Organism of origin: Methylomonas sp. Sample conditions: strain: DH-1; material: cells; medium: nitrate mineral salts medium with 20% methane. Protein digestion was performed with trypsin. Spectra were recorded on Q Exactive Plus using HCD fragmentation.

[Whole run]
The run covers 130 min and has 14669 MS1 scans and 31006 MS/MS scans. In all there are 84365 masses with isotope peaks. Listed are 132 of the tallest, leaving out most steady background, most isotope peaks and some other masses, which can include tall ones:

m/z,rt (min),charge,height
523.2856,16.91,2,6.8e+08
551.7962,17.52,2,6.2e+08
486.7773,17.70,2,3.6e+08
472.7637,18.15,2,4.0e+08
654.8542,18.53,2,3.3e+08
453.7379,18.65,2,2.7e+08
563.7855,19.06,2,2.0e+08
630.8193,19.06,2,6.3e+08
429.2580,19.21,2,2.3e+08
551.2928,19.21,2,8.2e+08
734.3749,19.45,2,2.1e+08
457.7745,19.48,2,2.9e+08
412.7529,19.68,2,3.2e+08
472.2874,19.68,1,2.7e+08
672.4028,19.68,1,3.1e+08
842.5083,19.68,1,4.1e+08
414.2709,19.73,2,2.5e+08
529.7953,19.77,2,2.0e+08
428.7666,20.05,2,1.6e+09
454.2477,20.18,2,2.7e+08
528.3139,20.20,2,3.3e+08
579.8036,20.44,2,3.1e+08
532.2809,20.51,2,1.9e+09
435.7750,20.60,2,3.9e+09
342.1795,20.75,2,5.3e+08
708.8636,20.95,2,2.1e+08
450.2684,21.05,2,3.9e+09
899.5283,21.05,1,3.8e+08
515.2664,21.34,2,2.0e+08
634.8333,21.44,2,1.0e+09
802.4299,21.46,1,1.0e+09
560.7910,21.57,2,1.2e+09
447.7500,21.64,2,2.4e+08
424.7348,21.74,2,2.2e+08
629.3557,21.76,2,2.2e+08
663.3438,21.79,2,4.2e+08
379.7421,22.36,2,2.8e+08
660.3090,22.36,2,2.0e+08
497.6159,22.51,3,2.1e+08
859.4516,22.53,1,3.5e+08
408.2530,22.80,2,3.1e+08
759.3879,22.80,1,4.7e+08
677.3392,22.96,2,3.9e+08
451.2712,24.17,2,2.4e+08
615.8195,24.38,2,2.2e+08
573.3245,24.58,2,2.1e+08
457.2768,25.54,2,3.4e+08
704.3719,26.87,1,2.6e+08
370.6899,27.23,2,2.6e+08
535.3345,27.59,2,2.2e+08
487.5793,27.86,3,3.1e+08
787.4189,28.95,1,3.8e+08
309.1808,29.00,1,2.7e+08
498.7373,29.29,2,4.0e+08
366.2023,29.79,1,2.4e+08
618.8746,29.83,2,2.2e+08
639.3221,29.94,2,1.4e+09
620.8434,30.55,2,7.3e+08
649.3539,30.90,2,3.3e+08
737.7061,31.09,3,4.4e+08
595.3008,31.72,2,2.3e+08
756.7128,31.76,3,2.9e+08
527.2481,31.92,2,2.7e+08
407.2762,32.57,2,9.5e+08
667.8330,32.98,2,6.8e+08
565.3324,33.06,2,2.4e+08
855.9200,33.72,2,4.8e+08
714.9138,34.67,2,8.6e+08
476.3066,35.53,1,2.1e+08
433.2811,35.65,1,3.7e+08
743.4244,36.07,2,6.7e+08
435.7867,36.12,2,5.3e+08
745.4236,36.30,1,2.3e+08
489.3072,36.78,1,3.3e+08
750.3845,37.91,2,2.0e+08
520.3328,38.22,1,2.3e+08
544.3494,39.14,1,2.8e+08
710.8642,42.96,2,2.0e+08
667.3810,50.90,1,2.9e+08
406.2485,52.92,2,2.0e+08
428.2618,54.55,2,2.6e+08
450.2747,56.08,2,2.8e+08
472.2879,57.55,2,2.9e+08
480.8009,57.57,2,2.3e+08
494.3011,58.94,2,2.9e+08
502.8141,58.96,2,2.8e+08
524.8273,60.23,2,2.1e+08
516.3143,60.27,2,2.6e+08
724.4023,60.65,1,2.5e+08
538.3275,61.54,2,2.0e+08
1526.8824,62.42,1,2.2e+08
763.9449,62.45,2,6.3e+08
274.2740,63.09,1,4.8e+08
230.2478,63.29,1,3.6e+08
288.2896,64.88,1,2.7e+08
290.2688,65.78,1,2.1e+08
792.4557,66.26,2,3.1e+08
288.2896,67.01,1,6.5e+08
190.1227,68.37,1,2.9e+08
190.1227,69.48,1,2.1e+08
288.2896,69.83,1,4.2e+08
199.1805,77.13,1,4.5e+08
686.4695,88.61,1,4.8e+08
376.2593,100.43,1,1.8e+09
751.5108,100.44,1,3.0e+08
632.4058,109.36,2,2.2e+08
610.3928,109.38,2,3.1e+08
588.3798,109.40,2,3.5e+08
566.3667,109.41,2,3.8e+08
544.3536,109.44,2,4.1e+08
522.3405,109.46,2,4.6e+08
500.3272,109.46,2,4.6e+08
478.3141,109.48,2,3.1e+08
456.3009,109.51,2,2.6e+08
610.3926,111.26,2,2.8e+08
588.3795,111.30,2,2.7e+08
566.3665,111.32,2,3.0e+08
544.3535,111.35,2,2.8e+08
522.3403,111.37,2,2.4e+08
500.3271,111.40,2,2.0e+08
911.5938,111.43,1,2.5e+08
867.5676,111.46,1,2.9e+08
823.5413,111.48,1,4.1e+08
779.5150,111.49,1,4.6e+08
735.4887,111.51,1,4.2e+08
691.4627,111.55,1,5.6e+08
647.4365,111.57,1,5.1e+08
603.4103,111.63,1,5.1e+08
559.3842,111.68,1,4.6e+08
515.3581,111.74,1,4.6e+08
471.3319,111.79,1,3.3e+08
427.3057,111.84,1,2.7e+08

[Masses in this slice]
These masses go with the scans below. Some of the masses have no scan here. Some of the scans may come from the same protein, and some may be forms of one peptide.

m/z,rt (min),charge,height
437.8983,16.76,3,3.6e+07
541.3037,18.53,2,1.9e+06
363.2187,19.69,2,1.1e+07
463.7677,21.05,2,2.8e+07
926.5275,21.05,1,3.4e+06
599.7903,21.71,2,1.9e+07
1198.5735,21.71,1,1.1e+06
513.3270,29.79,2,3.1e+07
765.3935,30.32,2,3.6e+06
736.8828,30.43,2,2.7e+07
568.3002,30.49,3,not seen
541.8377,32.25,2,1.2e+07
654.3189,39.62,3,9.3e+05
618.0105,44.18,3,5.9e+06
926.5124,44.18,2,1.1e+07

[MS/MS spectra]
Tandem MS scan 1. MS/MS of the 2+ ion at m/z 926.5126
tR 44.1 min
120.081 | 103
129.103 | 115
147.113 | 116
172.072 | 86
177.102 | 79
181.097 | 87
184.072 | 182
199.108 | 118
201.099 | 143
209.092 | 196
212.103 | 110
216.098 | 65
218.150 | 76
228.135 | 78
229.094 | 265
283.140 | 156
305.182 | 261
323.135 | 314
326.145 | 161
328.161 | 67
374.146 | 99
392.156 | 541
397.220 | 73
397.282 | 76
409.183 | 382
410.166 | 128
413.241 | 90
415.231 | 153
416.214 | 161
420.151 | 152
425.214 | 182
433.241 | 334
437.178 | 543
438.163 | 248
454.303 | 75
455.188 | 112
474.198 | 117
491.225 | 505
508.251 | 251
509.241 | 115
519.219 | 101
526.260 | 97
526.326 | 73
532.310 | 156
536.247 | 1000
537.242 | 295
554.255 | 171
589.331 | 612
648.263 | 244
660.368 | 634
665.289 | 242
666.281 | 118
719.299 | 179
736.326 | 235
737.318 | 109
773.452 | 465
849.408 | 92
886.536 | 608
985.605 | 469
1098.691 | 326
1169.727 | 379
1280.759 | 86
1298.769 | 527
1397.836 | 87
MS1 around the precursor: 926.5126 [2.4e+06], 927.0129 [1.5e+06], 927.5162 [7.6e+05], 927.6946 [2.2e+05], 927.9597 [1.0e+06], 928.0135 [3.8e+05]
Explained peaks:
  129.103 y1-H2O
  147.113 y1
  199.108 a2
  201.099 internal NN-CO
  209.092 b2-H2O
  212.103 internal PN
  216.098 internal QS
  218.150 y2
  228.135 internal VQ
  229.094 internal NN
  305.182 y3
  323.135 b3-H2O
  326.145 internal PNN
  328.161 internal NNV
  397.282 internal ALVL
  413.241 internal VEAL
  415.231 y4-H2O
  416.214 y4-NH3
  425.214 internal PNNV
  433.241 y4
  437.178 b4-H2O
  438.163 b4-NH3
  455.188 b4
  526.260 a5
  532.310 y5
  536.247 b5-H2O
  554.255 b5
  589.331 y6
  660.368 y7
  665.289 b6-H2O
  736.326 b7-H2O
  773.452 y8
  849.408 b8-H2O
  886.536 y9
  985.605 y10
  1098.691 y11
  1169.727 y12
  1280.759 y13-H2O
  1298.769 y13
  1397.836 y14
Best candidate: EPNNVEALVLLAGVQSAK
Confidence: secure, 99%
Protein: Uncharacterized protein (A1356_13645, A0A291IJE5, Methylomonas koyamae)

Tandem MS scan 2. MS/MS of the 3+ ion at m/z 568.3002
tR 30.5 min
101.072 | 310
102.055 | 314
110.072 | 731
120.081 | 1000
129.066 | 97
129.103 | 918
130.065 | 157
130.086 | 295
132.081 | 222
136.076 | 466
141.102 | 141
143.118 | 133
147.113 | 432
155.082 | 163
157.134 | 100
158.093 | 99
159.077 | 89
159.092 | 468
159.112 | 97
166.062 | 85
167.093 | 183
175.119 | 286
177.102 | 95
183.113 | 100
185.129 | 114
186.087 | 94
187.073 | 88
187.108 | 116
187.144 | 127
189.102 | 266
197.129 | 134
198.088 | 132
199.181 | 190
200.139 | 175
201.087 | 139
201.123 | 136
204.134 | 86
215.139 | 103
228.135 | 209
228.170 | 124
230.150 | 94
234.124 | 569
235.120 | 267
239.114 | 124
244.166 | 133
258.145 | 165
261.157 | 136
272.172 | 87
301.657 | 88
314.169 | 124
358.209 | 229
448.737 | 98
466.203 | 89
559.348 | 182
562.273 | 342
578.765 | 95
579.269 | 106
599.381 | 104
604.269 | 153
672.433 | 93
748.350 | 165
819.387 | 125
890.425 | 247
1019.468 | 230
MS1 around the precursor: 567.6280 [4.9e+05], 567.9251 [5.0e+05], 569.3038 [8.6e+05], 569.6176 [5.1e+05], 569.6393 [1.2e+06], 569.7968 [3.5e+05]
Explained peaks:
  102.055 immonium E
  129.103 y1-H2O
  130.086 y1-NH3
  147.113 y1
  228.170 y2-H2O
  230.150 b2
  235.120 b5-H2O++
  559.348 y5
  672.433 y6
Best candidate: TKN[+0.9840]AAEAENTLAEIVK
Confidence: outside chance, 35%
Alternatives: TKNAAEAEN[+0.9840]TLAEIVK, outside chance, 30%
Localization is not certain.
Protein: Uncharacterized protein (A1356_13645, A0A291IJE5, Methylomonas koyamae), if the peptide is right

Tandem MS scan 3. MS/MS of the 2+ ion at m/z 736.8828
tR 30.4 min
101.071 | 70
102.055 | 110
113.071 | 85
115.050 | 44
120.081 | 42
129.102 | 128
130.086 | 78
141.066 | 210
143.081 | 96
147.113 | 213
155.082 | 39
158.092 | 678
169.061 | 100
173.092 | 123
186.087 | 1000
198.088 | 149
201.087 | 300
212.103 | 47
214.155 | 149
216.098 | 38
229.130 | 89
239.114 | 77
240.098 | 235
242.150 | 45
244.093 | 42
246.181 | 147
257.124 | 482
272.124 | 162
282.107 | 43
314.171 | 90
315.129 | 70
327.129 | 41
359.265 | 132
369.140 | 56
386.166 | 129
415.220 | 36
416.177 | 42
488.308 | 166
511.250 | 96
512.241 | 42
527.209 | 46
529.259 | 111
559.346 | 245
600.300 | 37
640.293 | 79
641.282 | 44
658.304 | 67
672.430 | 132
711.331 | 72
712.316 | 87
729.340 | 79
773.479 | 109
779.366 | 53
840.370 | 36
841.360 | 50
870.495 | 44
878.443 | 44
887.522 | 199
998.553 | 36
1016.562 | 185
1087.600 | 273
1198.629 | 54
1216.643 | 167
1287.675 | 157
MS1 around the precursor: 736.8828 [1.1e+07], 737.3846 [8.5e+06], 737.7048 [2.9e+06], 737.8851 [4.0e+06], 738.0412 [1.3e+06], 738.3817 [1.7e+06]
Explained peaks:
  102.055 immonium E
  129.102 y1-H2O
  130.086 y1-NH3
  143.081 internal AA
  147.113 y1
  158.092 a2
  169.061 b2-NH3
  173.092 internal AE-CO
  186.087 b2
  198.088 internal NT-H2O
  201.087 internal AE
  216.098 internal NT
  229.130 a3
  239.114 b3-H2O
  240.098 b3-NH3
  244.093 internal EN
  246.181 y2
  257.124 b3
  272.124 internal AAE
  314.171 internal LAE
  315.129 internal AEN
  359.265 y3
  369.140 b4-NH3
  386.166 b4
  415.220 internal TLAE
  416.177 internal AENT
  488.308 y4
  559.346 y5
  672.430 y6
  773.479 y7
  870.495 y8-NH3
  887.522 y8
  998.553 y9-H2O
  1016.562 y9
  1087.600 y10
  1198.629 y11-H2O
  1216.643 y11
  1287.675 y12
Best candidate: NAAEAENTLAEIVK
Confidence: secure, 99%
Protein: Uncharacterized protein (A1356_13645, A0A291IJE5, Methylomonas koyamae)

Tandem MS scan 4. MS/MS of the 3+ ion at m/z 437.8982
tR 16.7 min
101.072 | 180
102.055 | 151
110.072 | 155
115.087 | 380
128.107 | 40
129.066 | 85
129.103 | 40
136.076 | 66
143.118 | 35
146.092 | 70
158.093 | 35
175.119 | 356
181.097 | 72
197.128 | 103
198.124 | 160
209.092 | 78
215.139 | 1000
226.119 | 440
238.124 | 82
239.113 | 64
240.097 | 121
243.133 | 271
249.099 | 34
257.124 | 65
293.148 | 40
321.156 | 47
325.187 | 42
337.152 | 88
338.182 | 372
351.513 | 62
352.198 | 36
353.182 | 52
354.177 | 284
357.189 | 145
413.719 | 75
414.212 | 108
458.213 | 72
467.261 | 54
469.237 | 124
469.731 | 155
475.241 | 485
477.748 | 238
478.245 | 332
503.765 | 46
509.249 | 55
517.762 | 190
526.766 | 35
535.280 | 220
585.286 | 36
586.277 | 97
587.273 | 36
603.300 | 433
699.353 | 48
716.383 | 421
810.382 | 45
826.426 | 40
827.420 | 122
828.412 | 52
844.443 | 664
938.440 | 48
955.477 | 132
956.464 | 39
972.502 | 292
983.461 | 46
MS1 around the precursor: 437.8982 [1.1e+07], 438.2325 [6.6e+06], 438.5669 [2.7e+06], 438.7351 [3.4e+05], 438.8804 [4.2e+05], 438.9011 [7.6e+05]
Explained peaks:
  101.072 immonium Q
  102.055 immonium E
  110.072 immonium H
  136.076 immonium Y
  158.093 y1-NH3
  175.119 y1
  198.124 internal PQ-CO
  215.139 a2
  226.119 internal PQ
  238.124 y3++
  243.133 b2
  257.124 internal QQ
  321.156 y2-NH3
  338.182 y2
  354.177 internal PQQ
  357.189 y8+++
  414.212 y6-NH3++
  458.213 y3-NH3
  467.261 internal PQQL
  475.241 y3
  478.245 y7-NH3++
  526.766 y8-NH3++
  535.280 y8++
  585.286 y4-H2O
  586.277 y4-NH3
  603.300 y4
  699.353 y5-NH3
  716.383 y5
  827.420 y6-NH3
  844.443 y6
  955.477 y7-NH3
  972.502 y7
Best candidate: IEPQQLQHYR
Confidence: favoured, 65%
Alternatives: LEPQQLQHYR, outside chance, 30%
The sequence fits with Ile and with Leu.
Protein: Uncharacterized protein (A1356_13645, A0A291IJE5, Methylomonas koyamae)

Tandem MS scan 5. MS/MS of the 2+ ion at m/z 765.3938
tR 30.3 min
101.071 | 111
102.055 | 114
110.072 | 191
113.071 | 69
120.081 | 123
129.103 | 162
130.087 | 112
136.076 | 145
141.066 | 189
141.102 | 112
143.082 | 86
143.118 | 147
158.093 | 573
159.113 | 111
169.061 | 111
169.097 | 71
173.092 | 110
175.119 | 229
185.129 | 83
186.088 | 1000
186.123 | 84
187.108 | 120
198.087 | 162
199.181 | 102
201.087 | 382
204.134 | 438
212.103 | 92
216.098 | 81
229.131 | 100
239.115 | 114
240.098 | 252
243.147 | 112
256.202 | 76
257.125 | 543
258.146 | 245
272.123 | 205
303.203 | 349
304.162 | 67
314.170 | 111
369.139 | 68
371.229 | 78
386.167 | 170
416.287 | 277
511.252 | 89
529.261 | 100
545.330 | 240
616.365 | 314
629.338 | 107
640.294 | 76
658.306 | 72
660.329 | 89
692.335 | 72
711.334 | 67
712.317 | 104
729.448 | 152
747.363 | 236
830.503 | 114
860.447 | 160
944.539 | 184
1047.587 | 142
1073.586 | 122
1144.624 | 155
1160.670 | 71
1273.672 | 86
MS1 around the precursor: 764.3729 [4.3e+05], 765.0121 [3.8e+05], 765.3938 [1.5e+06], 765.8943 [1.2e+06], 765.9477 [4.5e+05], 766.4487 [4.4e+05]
Explained peaks: none
Best candidate: not identified

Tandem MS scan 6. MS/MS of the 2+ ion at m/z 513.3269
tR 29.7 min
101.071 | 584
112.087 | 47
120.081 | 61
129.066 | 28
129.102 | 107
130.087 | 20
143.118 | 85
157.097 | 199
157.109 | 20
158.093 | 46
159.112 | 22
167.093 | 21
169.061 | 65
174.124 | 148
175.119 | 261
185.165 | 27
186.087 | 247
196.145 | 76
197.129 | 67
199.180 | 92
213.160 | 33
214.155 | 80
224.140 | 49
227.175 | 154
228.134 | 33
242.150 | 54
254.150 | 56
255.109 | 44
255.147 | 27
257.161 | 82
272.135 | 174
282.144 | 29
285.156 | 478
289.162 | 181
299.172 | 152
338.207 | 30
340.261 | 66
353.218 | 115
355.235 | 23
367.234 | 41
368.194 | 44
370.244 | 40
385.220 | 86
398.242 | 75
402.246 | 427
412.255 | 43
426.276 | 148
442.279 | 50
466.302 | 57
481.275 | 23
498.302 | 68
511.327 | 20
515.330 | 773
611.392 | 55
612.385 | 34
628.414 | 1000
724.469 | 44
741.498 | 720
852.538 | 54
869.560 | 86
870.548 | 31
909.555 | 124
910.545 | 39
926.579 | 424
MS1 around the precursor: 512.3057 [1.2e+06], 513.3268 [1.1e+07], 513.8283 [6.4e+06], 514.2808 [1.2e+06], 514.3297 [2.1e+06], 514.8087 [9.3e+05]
Explained peaks:
  101.071 immonium Q
  112.087 immonium R-NH3
  129.102 a2
  157.097 b2
  157.109 y1-H2O
  158.093 y1-NH3
  175.119 y1
  186.087 internal GQ
  199.180 internal LL-CO
  214.155 internal QL-CO
  227.175 internal LL
  228.134 internal LN
  242.150 internal QL
  257.161 a3
  272.135 y2-NH3
  285.156 b3
  289.162 y2
  299.172 internal GQL
  340.261 internal LLL
  355.235 internal QLL
  370.244 a4
  385.220 y3-NH3
  398.242 b4
  402.246 y3
  412.255 internal GQLL
  498.302 y4-NH3
  511.327 b5
  515.330 y4
  611.392 y5-NH3
  628.414 y5
  724.469 y6-NH3
  741.498 y6
  852.538 y7-NH3
  869.560 y7
  909.555 y8-NH3
  926.579 y8
Best candidate: VGQLLLLNR
Confidence: secure, 99%
Protein: Uncharacterized protein (A1356_13645, A0A291IJE5, Methylomonas koyamae)

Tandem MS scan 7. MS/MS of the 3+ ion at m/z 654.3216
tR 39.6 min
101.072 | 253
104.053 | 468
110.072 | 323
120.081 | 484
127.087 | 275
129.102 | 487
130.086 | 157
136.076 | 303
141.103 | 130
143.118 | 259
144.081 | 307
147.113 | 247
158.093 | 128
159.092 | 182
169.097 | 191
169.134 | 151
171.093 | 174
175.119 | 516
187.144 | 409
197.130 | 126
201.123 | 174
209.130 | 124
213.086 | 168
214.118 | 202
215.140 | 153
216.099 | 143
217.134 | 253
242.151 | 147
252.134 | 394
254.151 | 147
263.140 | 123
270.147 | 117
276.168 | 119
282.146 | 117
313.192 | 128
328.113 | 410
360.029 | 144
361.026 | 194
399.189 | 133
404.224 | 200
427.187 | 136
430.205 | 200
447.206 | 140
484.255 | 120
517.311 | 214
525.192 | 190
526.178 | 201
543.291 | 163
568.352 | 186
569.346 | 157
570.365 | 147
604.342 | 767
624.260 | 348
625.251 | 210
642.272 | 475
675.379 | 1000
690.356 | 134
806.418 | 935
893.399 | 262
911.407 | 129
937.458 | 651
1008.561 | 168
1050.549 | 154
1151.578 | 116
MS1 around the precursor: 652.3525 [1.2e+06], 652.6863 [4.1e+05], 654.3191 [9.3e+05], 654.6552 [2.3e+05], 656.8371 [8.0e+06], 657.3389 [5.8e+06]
Explained peaks:
  101.072 a1
  104.053 immonium M
  141.103 internal PA-CO
  158.093 y1-NH3
  169.097 internal PA
  169.134 internal VP-CO
  175.119 y1
  187.144 internal TL-CO
  197.130 internal VP
  201.123 internal SI
  213.086 internal PD
  215.140 internal TL
  216.099 b2
  242.151 internal IQ
  252.134 internal PAT-H2O
  270.147 internal PAT
  276.168 y2
  328.113 internal PDD
  404.224 y3
  517.311 y4
  525.192 b5-H2O
  526.178 b5-NH3
  604.342 y5
  624.260 b6-H2O
  625.251 b6-NH3
  642.272 b6
  675.379 y6
  806.418 y7
  893.399 b9-H2O
  911.407 b9
  937.458 y8
  1050.549 y9
  1151.578 y10
Best candidate: QSPDDVPATLMMASIQTR
Confidence: secure, 99%
Protein: Uncharacterized protein (A1356_13645, A0A291IJE5, Methylomonas koyamae)

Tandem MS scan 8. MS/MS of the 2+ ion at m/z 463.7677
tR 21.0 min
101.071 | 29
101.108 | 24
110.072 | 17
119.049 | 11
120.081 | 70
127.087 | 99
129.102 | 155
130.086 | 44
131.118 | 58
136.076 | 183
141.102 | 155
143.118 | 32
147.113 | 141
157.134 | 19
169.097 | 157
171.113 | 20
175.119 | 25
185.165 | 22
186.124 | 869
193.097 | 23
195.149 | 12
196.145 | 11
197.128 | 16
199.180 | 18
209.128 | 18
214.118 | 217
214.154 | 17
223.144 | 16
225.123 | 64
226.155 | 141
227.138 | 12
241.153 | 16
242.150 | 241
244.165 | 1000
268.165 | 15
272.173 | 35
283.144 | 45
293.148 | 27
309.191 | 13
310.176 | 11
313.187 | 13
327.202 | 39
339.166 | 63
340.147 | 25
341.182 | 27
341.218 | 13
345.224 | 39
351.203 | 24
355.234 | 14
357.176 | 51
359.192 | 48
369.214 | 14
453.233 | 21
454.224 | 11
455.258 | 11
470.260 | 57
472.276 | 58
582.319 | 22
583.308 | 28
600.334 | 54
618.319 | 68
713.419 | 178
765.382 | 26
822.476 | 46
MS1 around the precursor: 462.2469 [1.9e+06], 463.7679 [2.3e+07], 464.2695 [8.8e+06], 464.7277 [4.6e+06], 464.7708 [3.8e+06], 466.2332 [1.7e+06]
Explained peaks:
  101.071 immonium Q
  101.108 immonium K
  129.102 y1-H2O
  130.086 y1-NH3
  147.113 y1
  186.124 a2
  214.118 b2
  214.154 internal LQ-CO
  226.155 y2-H2O
  227.138 y2-NH3
  242.150 internal LQ
  244.165 y2
  309.191 b3-H2O
  310.176 b3-NH3
  327.202 b3
  341.182 y3-H2O
  341.218 internal VLQ
  355.234 internal LQI
  357.176 internal QID
  359.192 y3
  455.258 b4
  470.260 internal LQID
  472.276 y4
  582.319 y5-H2O
  583.308 y5-NH3
  600.334 y5
  713.419 y6
Best candidate: NVLQIDPK
Confidence: secure, 99%
Protein: Uncharacterized protein (A1356_13645, A0A291IJE5, Methylomonas koyamae)

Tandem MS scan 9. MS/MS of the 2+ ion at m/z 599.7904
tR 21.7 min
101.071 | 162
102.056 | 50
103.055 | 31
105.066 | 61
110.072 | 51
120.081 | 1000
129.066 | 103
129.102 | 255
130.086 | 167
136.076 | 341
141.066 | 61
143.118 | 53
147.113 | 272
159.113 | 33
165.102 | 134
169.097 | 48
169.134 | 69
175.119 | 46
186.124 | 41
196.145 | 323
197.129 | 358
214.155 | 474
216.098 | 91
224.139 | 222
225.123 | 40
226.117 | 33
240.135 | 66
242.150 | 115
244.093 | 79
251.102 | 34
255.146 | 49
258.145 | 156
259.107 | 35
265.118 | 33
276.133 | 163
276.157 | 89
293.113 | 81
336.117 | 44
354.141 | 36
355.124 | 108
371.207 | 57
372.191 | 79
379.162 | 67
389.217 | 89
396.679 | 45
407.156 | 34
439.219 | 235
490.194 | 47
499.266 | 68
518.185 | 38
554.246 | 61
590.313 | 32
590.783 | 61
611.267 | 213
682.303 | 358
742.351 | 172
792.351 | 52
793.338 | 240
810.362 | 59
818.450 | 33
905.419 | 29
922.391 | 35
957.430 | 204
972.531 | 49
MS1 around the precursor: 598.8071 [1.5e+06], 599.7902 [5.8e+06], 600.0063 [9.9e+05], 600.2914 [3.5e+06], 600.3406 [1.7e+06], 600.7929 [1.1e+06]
Explained peaks:
  101.071 a1
  102.056 immonium E
  120.081 immonium F
  129.066 internal AG
  129.102 y1-H2O
  130.086 y1-NH3
  136.076 immonium Y
  147.113 y1
  214.155 a2
  224.139 b2-H2O
  225.123 b2-NH3
  242.150 b2
  244.093 internal AGD
  258.145 y2-H2O
  265.118 internal YE-CO
  276.133 internal FQ
  276.157 y2
  293.113 internal YE
  336.117 internal GDY
  371.207 b3-H2O
  372.191 b3-NH3
  389.217 b3
  396.679 y7-H2O++
  407.156 internal AGDY
  439.219 y3
  499.266 b4-H2O
  554.246 y4
  590.783 parent-H2O++
  611.267 y5
  682.303 y6
  742.351 b7-H2O
  792.351 y7-H2O
  793.338 y7-NH3
  810.362 y7
  905.419 b8-H2O
  957.430 y8
Best candidate: QLFQAGDYEK
Confidence: secure, 99%
Protein: Uncharacterized protein (A1356_13645, A0A291IJE5, Methylomonas koyamae)

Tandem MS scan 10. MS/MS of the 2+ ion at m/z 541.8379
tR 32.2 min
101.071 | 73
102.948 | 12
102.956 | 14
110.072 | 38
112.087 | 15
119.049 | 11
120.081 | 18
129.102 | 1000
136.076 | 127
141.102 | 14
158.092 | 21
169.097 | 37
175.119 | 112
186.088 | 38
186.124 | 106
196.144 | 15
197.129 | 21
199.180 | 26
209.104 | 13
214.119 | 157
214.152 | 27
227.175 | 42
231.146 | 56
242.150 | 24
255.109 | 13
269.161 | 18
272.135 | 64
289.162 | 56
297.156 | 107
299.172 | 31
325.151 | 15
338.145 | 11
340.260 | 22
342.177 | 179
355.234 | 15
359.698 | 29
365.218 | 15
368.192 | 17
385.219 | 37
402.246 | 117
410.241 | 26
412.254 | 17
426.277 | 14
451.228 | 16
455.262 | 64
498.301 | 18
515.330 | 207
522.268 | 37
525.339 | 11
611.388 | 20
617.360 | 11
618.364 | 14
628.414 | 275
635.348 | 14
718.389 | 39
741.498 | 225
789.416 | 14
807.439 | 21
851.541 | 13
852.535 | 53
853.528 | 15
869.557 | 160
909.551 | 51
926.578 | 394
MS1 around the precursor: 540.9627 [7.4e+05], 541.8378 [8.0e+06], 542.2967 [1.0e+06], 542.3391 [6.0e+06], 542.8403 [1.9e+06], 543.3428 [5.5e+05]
Relative to scan 6, the neutral mass is about 57.02 Da heavier. Recurring here: that scan's y1, y2, y3, y4, y5, y6, y7 and y8. Moved by the same mass: scan 6's b2 to 214.119, b3 to 342.177, b4 to 455.262.
Explained peaks:
  101.071 immonium Q
  112.087 immonium R-NH3
  129.102 a1
  158.092 y1-NH3
  175.119 y1
  186.088 internal GQ
  186.124 a2
  199.180 internal LL-CO
  214.119 b2
  227.175 internal LL
  242.150 internal QL
  272.135 y2-NH3
  289.162 y2
  299.172 internal GQL
  325.151 b3-NH3
  340.260 internal LLL
  342.177 b3
  355.234 internal QLL
  385.219 y3-NH3
  402.246 y3
  412.254 internal GQLL
  455.262 b4
  498.301 y4-NH3
  515.330 y4
  611.388 y5-NH3
  628.414 y5
  741.498 y6
  852.535 y7-NH3
  869.557 y7
  909.551 y8-NH3
  926.578 y8
Best candidate: [+57.0215]-VGQLLLLNR
Confidence: favoured, 80%
Protein: Uncharacterized protein (A1356_13645, A0A291IJE5, Methylomonas koyamae), if the peptide is right

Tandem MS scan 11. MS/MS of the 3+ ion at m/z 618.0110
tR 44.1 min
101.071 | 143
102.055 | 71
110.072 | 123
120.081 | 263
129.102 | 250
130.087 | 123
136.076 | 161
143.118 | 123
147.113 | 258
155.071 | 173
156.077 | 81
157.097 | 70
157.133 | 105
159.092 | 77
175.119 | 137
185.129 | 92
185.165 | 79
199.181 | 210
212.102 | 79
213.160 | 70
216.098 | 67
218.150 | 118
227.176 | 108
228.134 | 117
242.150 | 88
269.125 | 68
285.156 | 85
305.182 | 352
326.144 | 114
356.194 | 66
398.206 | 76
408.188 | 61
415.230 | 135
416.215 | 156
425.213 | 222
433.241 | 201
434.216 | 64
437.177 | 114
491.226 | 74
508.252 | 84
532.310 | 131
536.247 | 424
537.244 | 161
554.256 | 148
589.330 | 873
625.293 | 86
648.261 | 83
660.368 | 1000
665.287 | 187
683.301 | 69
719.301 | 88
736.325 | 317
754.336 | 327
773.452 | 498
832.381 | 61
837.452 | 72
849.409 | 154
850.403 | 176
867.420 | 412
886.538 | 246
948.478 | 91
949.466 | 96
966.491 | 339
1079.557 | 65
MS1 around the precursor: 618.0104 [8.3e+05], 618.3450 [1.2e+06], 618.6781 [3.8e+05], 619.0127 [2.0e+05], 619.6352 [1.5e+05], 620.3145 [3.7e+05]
The same neutral mass as scan 1, at another charge and at about the same time. Shared peaks include that scan's y2, y3, y4, y5, y6, y7, y8 and y9.
Explained peaks:
  101.071 immonium Q
  102.055 a1
  129.102 y1-H2O
  130.087 y1-NH3
  147.113 y1
  157.097 internal GV
  157.133 internal AL-CO
  185.129 internal AL
  185.165 internal LV-CO
  199.181 internal LL-CO
  212.102 internal PN
  213.160 internal LV
  216.098 internal QS
  218.150 y2
  227.176 internal LL
  228.134 internal VQ
  242.150 internal LAG
  285.156 internal GVQ
  305.182 y3
  326.144 internal PNN
  356.194 internal AGVQ
  415.230 y4-H2O
  416.215 y4-NH3
  425.213 internal PNNV
  433.241 y4
  437.177 b4-H2O
  532.310 y5
  536.247 b5-H2O
  554.256 b5
  589.330 y6
  625.293 internal PNNVEA
  660.368 y7
  665.287 b6-H2O
  683.301 b6
  736.325 b7-H2O
  754.336 b7
  773.452 y8
  849.409 b8-H2O
  850.403 b8-NH3
  867.420 b8
  886.538 y9
  948.478 b9-H2O
  949.466 b9-NH3
  966.491 b9
Best candidate: EPNNVEALVLLAGVQSAK
Confidence: secure, 99%
Protein: Uncharacterized protein (A1356_13645, A0A291IJE5, Methylomonas koyamae)

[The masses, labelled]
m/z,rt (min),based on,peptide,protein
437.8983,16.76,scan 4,IEPQQLQHYR (I or L uncertain),Uncharacterized protein (A0A291IJE5)
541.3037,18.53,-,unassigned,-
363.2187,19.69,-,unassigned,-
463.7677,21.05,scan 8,NVLQIDPK,Uncharacterized protein (A0A291IJE5)
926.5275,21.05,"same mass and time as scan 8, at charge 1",NVLQIDPK,Uncharacterized protein (A0A291IJE5)
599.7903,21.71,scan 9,QLFQAGDYEK,Uncharacterized protein (A0A291IJE5)
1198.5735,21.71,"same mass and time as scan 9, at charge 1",QLFQAGDYEK,Uncharacterized protein (A0A291IJE5)
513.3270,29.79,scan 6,VGQLLLLNR,Uncharacterized protein (A0A291IJE5)
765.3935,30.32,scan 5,unassigned,-
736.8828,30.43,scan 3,NAAEAENTLAEIVK,Uncharacterized protein (A0A291IJE5)
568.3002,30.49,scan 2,TKN[+0.9840]AAEAENTLAEIVK (only a guess),"Uncharacterized protein (A0A291IJE5), if the peptide is right"
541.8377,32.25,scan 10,[+57.0215]-VGQLLLLNR (uncertain),"Uncharacterized protein (A0A291IJE5), if the peptide is right"
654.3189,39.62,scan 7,QSPDDVPATLMMASIQTR,Uncharacterized protein (A0A291IJE5)
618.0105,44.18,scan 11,EPNNVEALVLLAGVQSAK,Uncharacterized protein (A0A291IJE5)
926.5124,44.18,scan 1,EPNNVEALVLLAGVQSAK,Uncharacterized protein (A0A291IJE5)

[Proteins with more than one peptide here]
- Scans 1, 3, 4, 6, 7, 8, 9 and 11: 7 peptides of Uncharacterized protein (A1356_13645, A0A291IJE5, Methylomonas koyamae). These scans cover residues 38-47, 54-61, 103-111, 127-144, 160-177 and 214-237 of its 794 residues. Scans 2 and 10 may belong here too.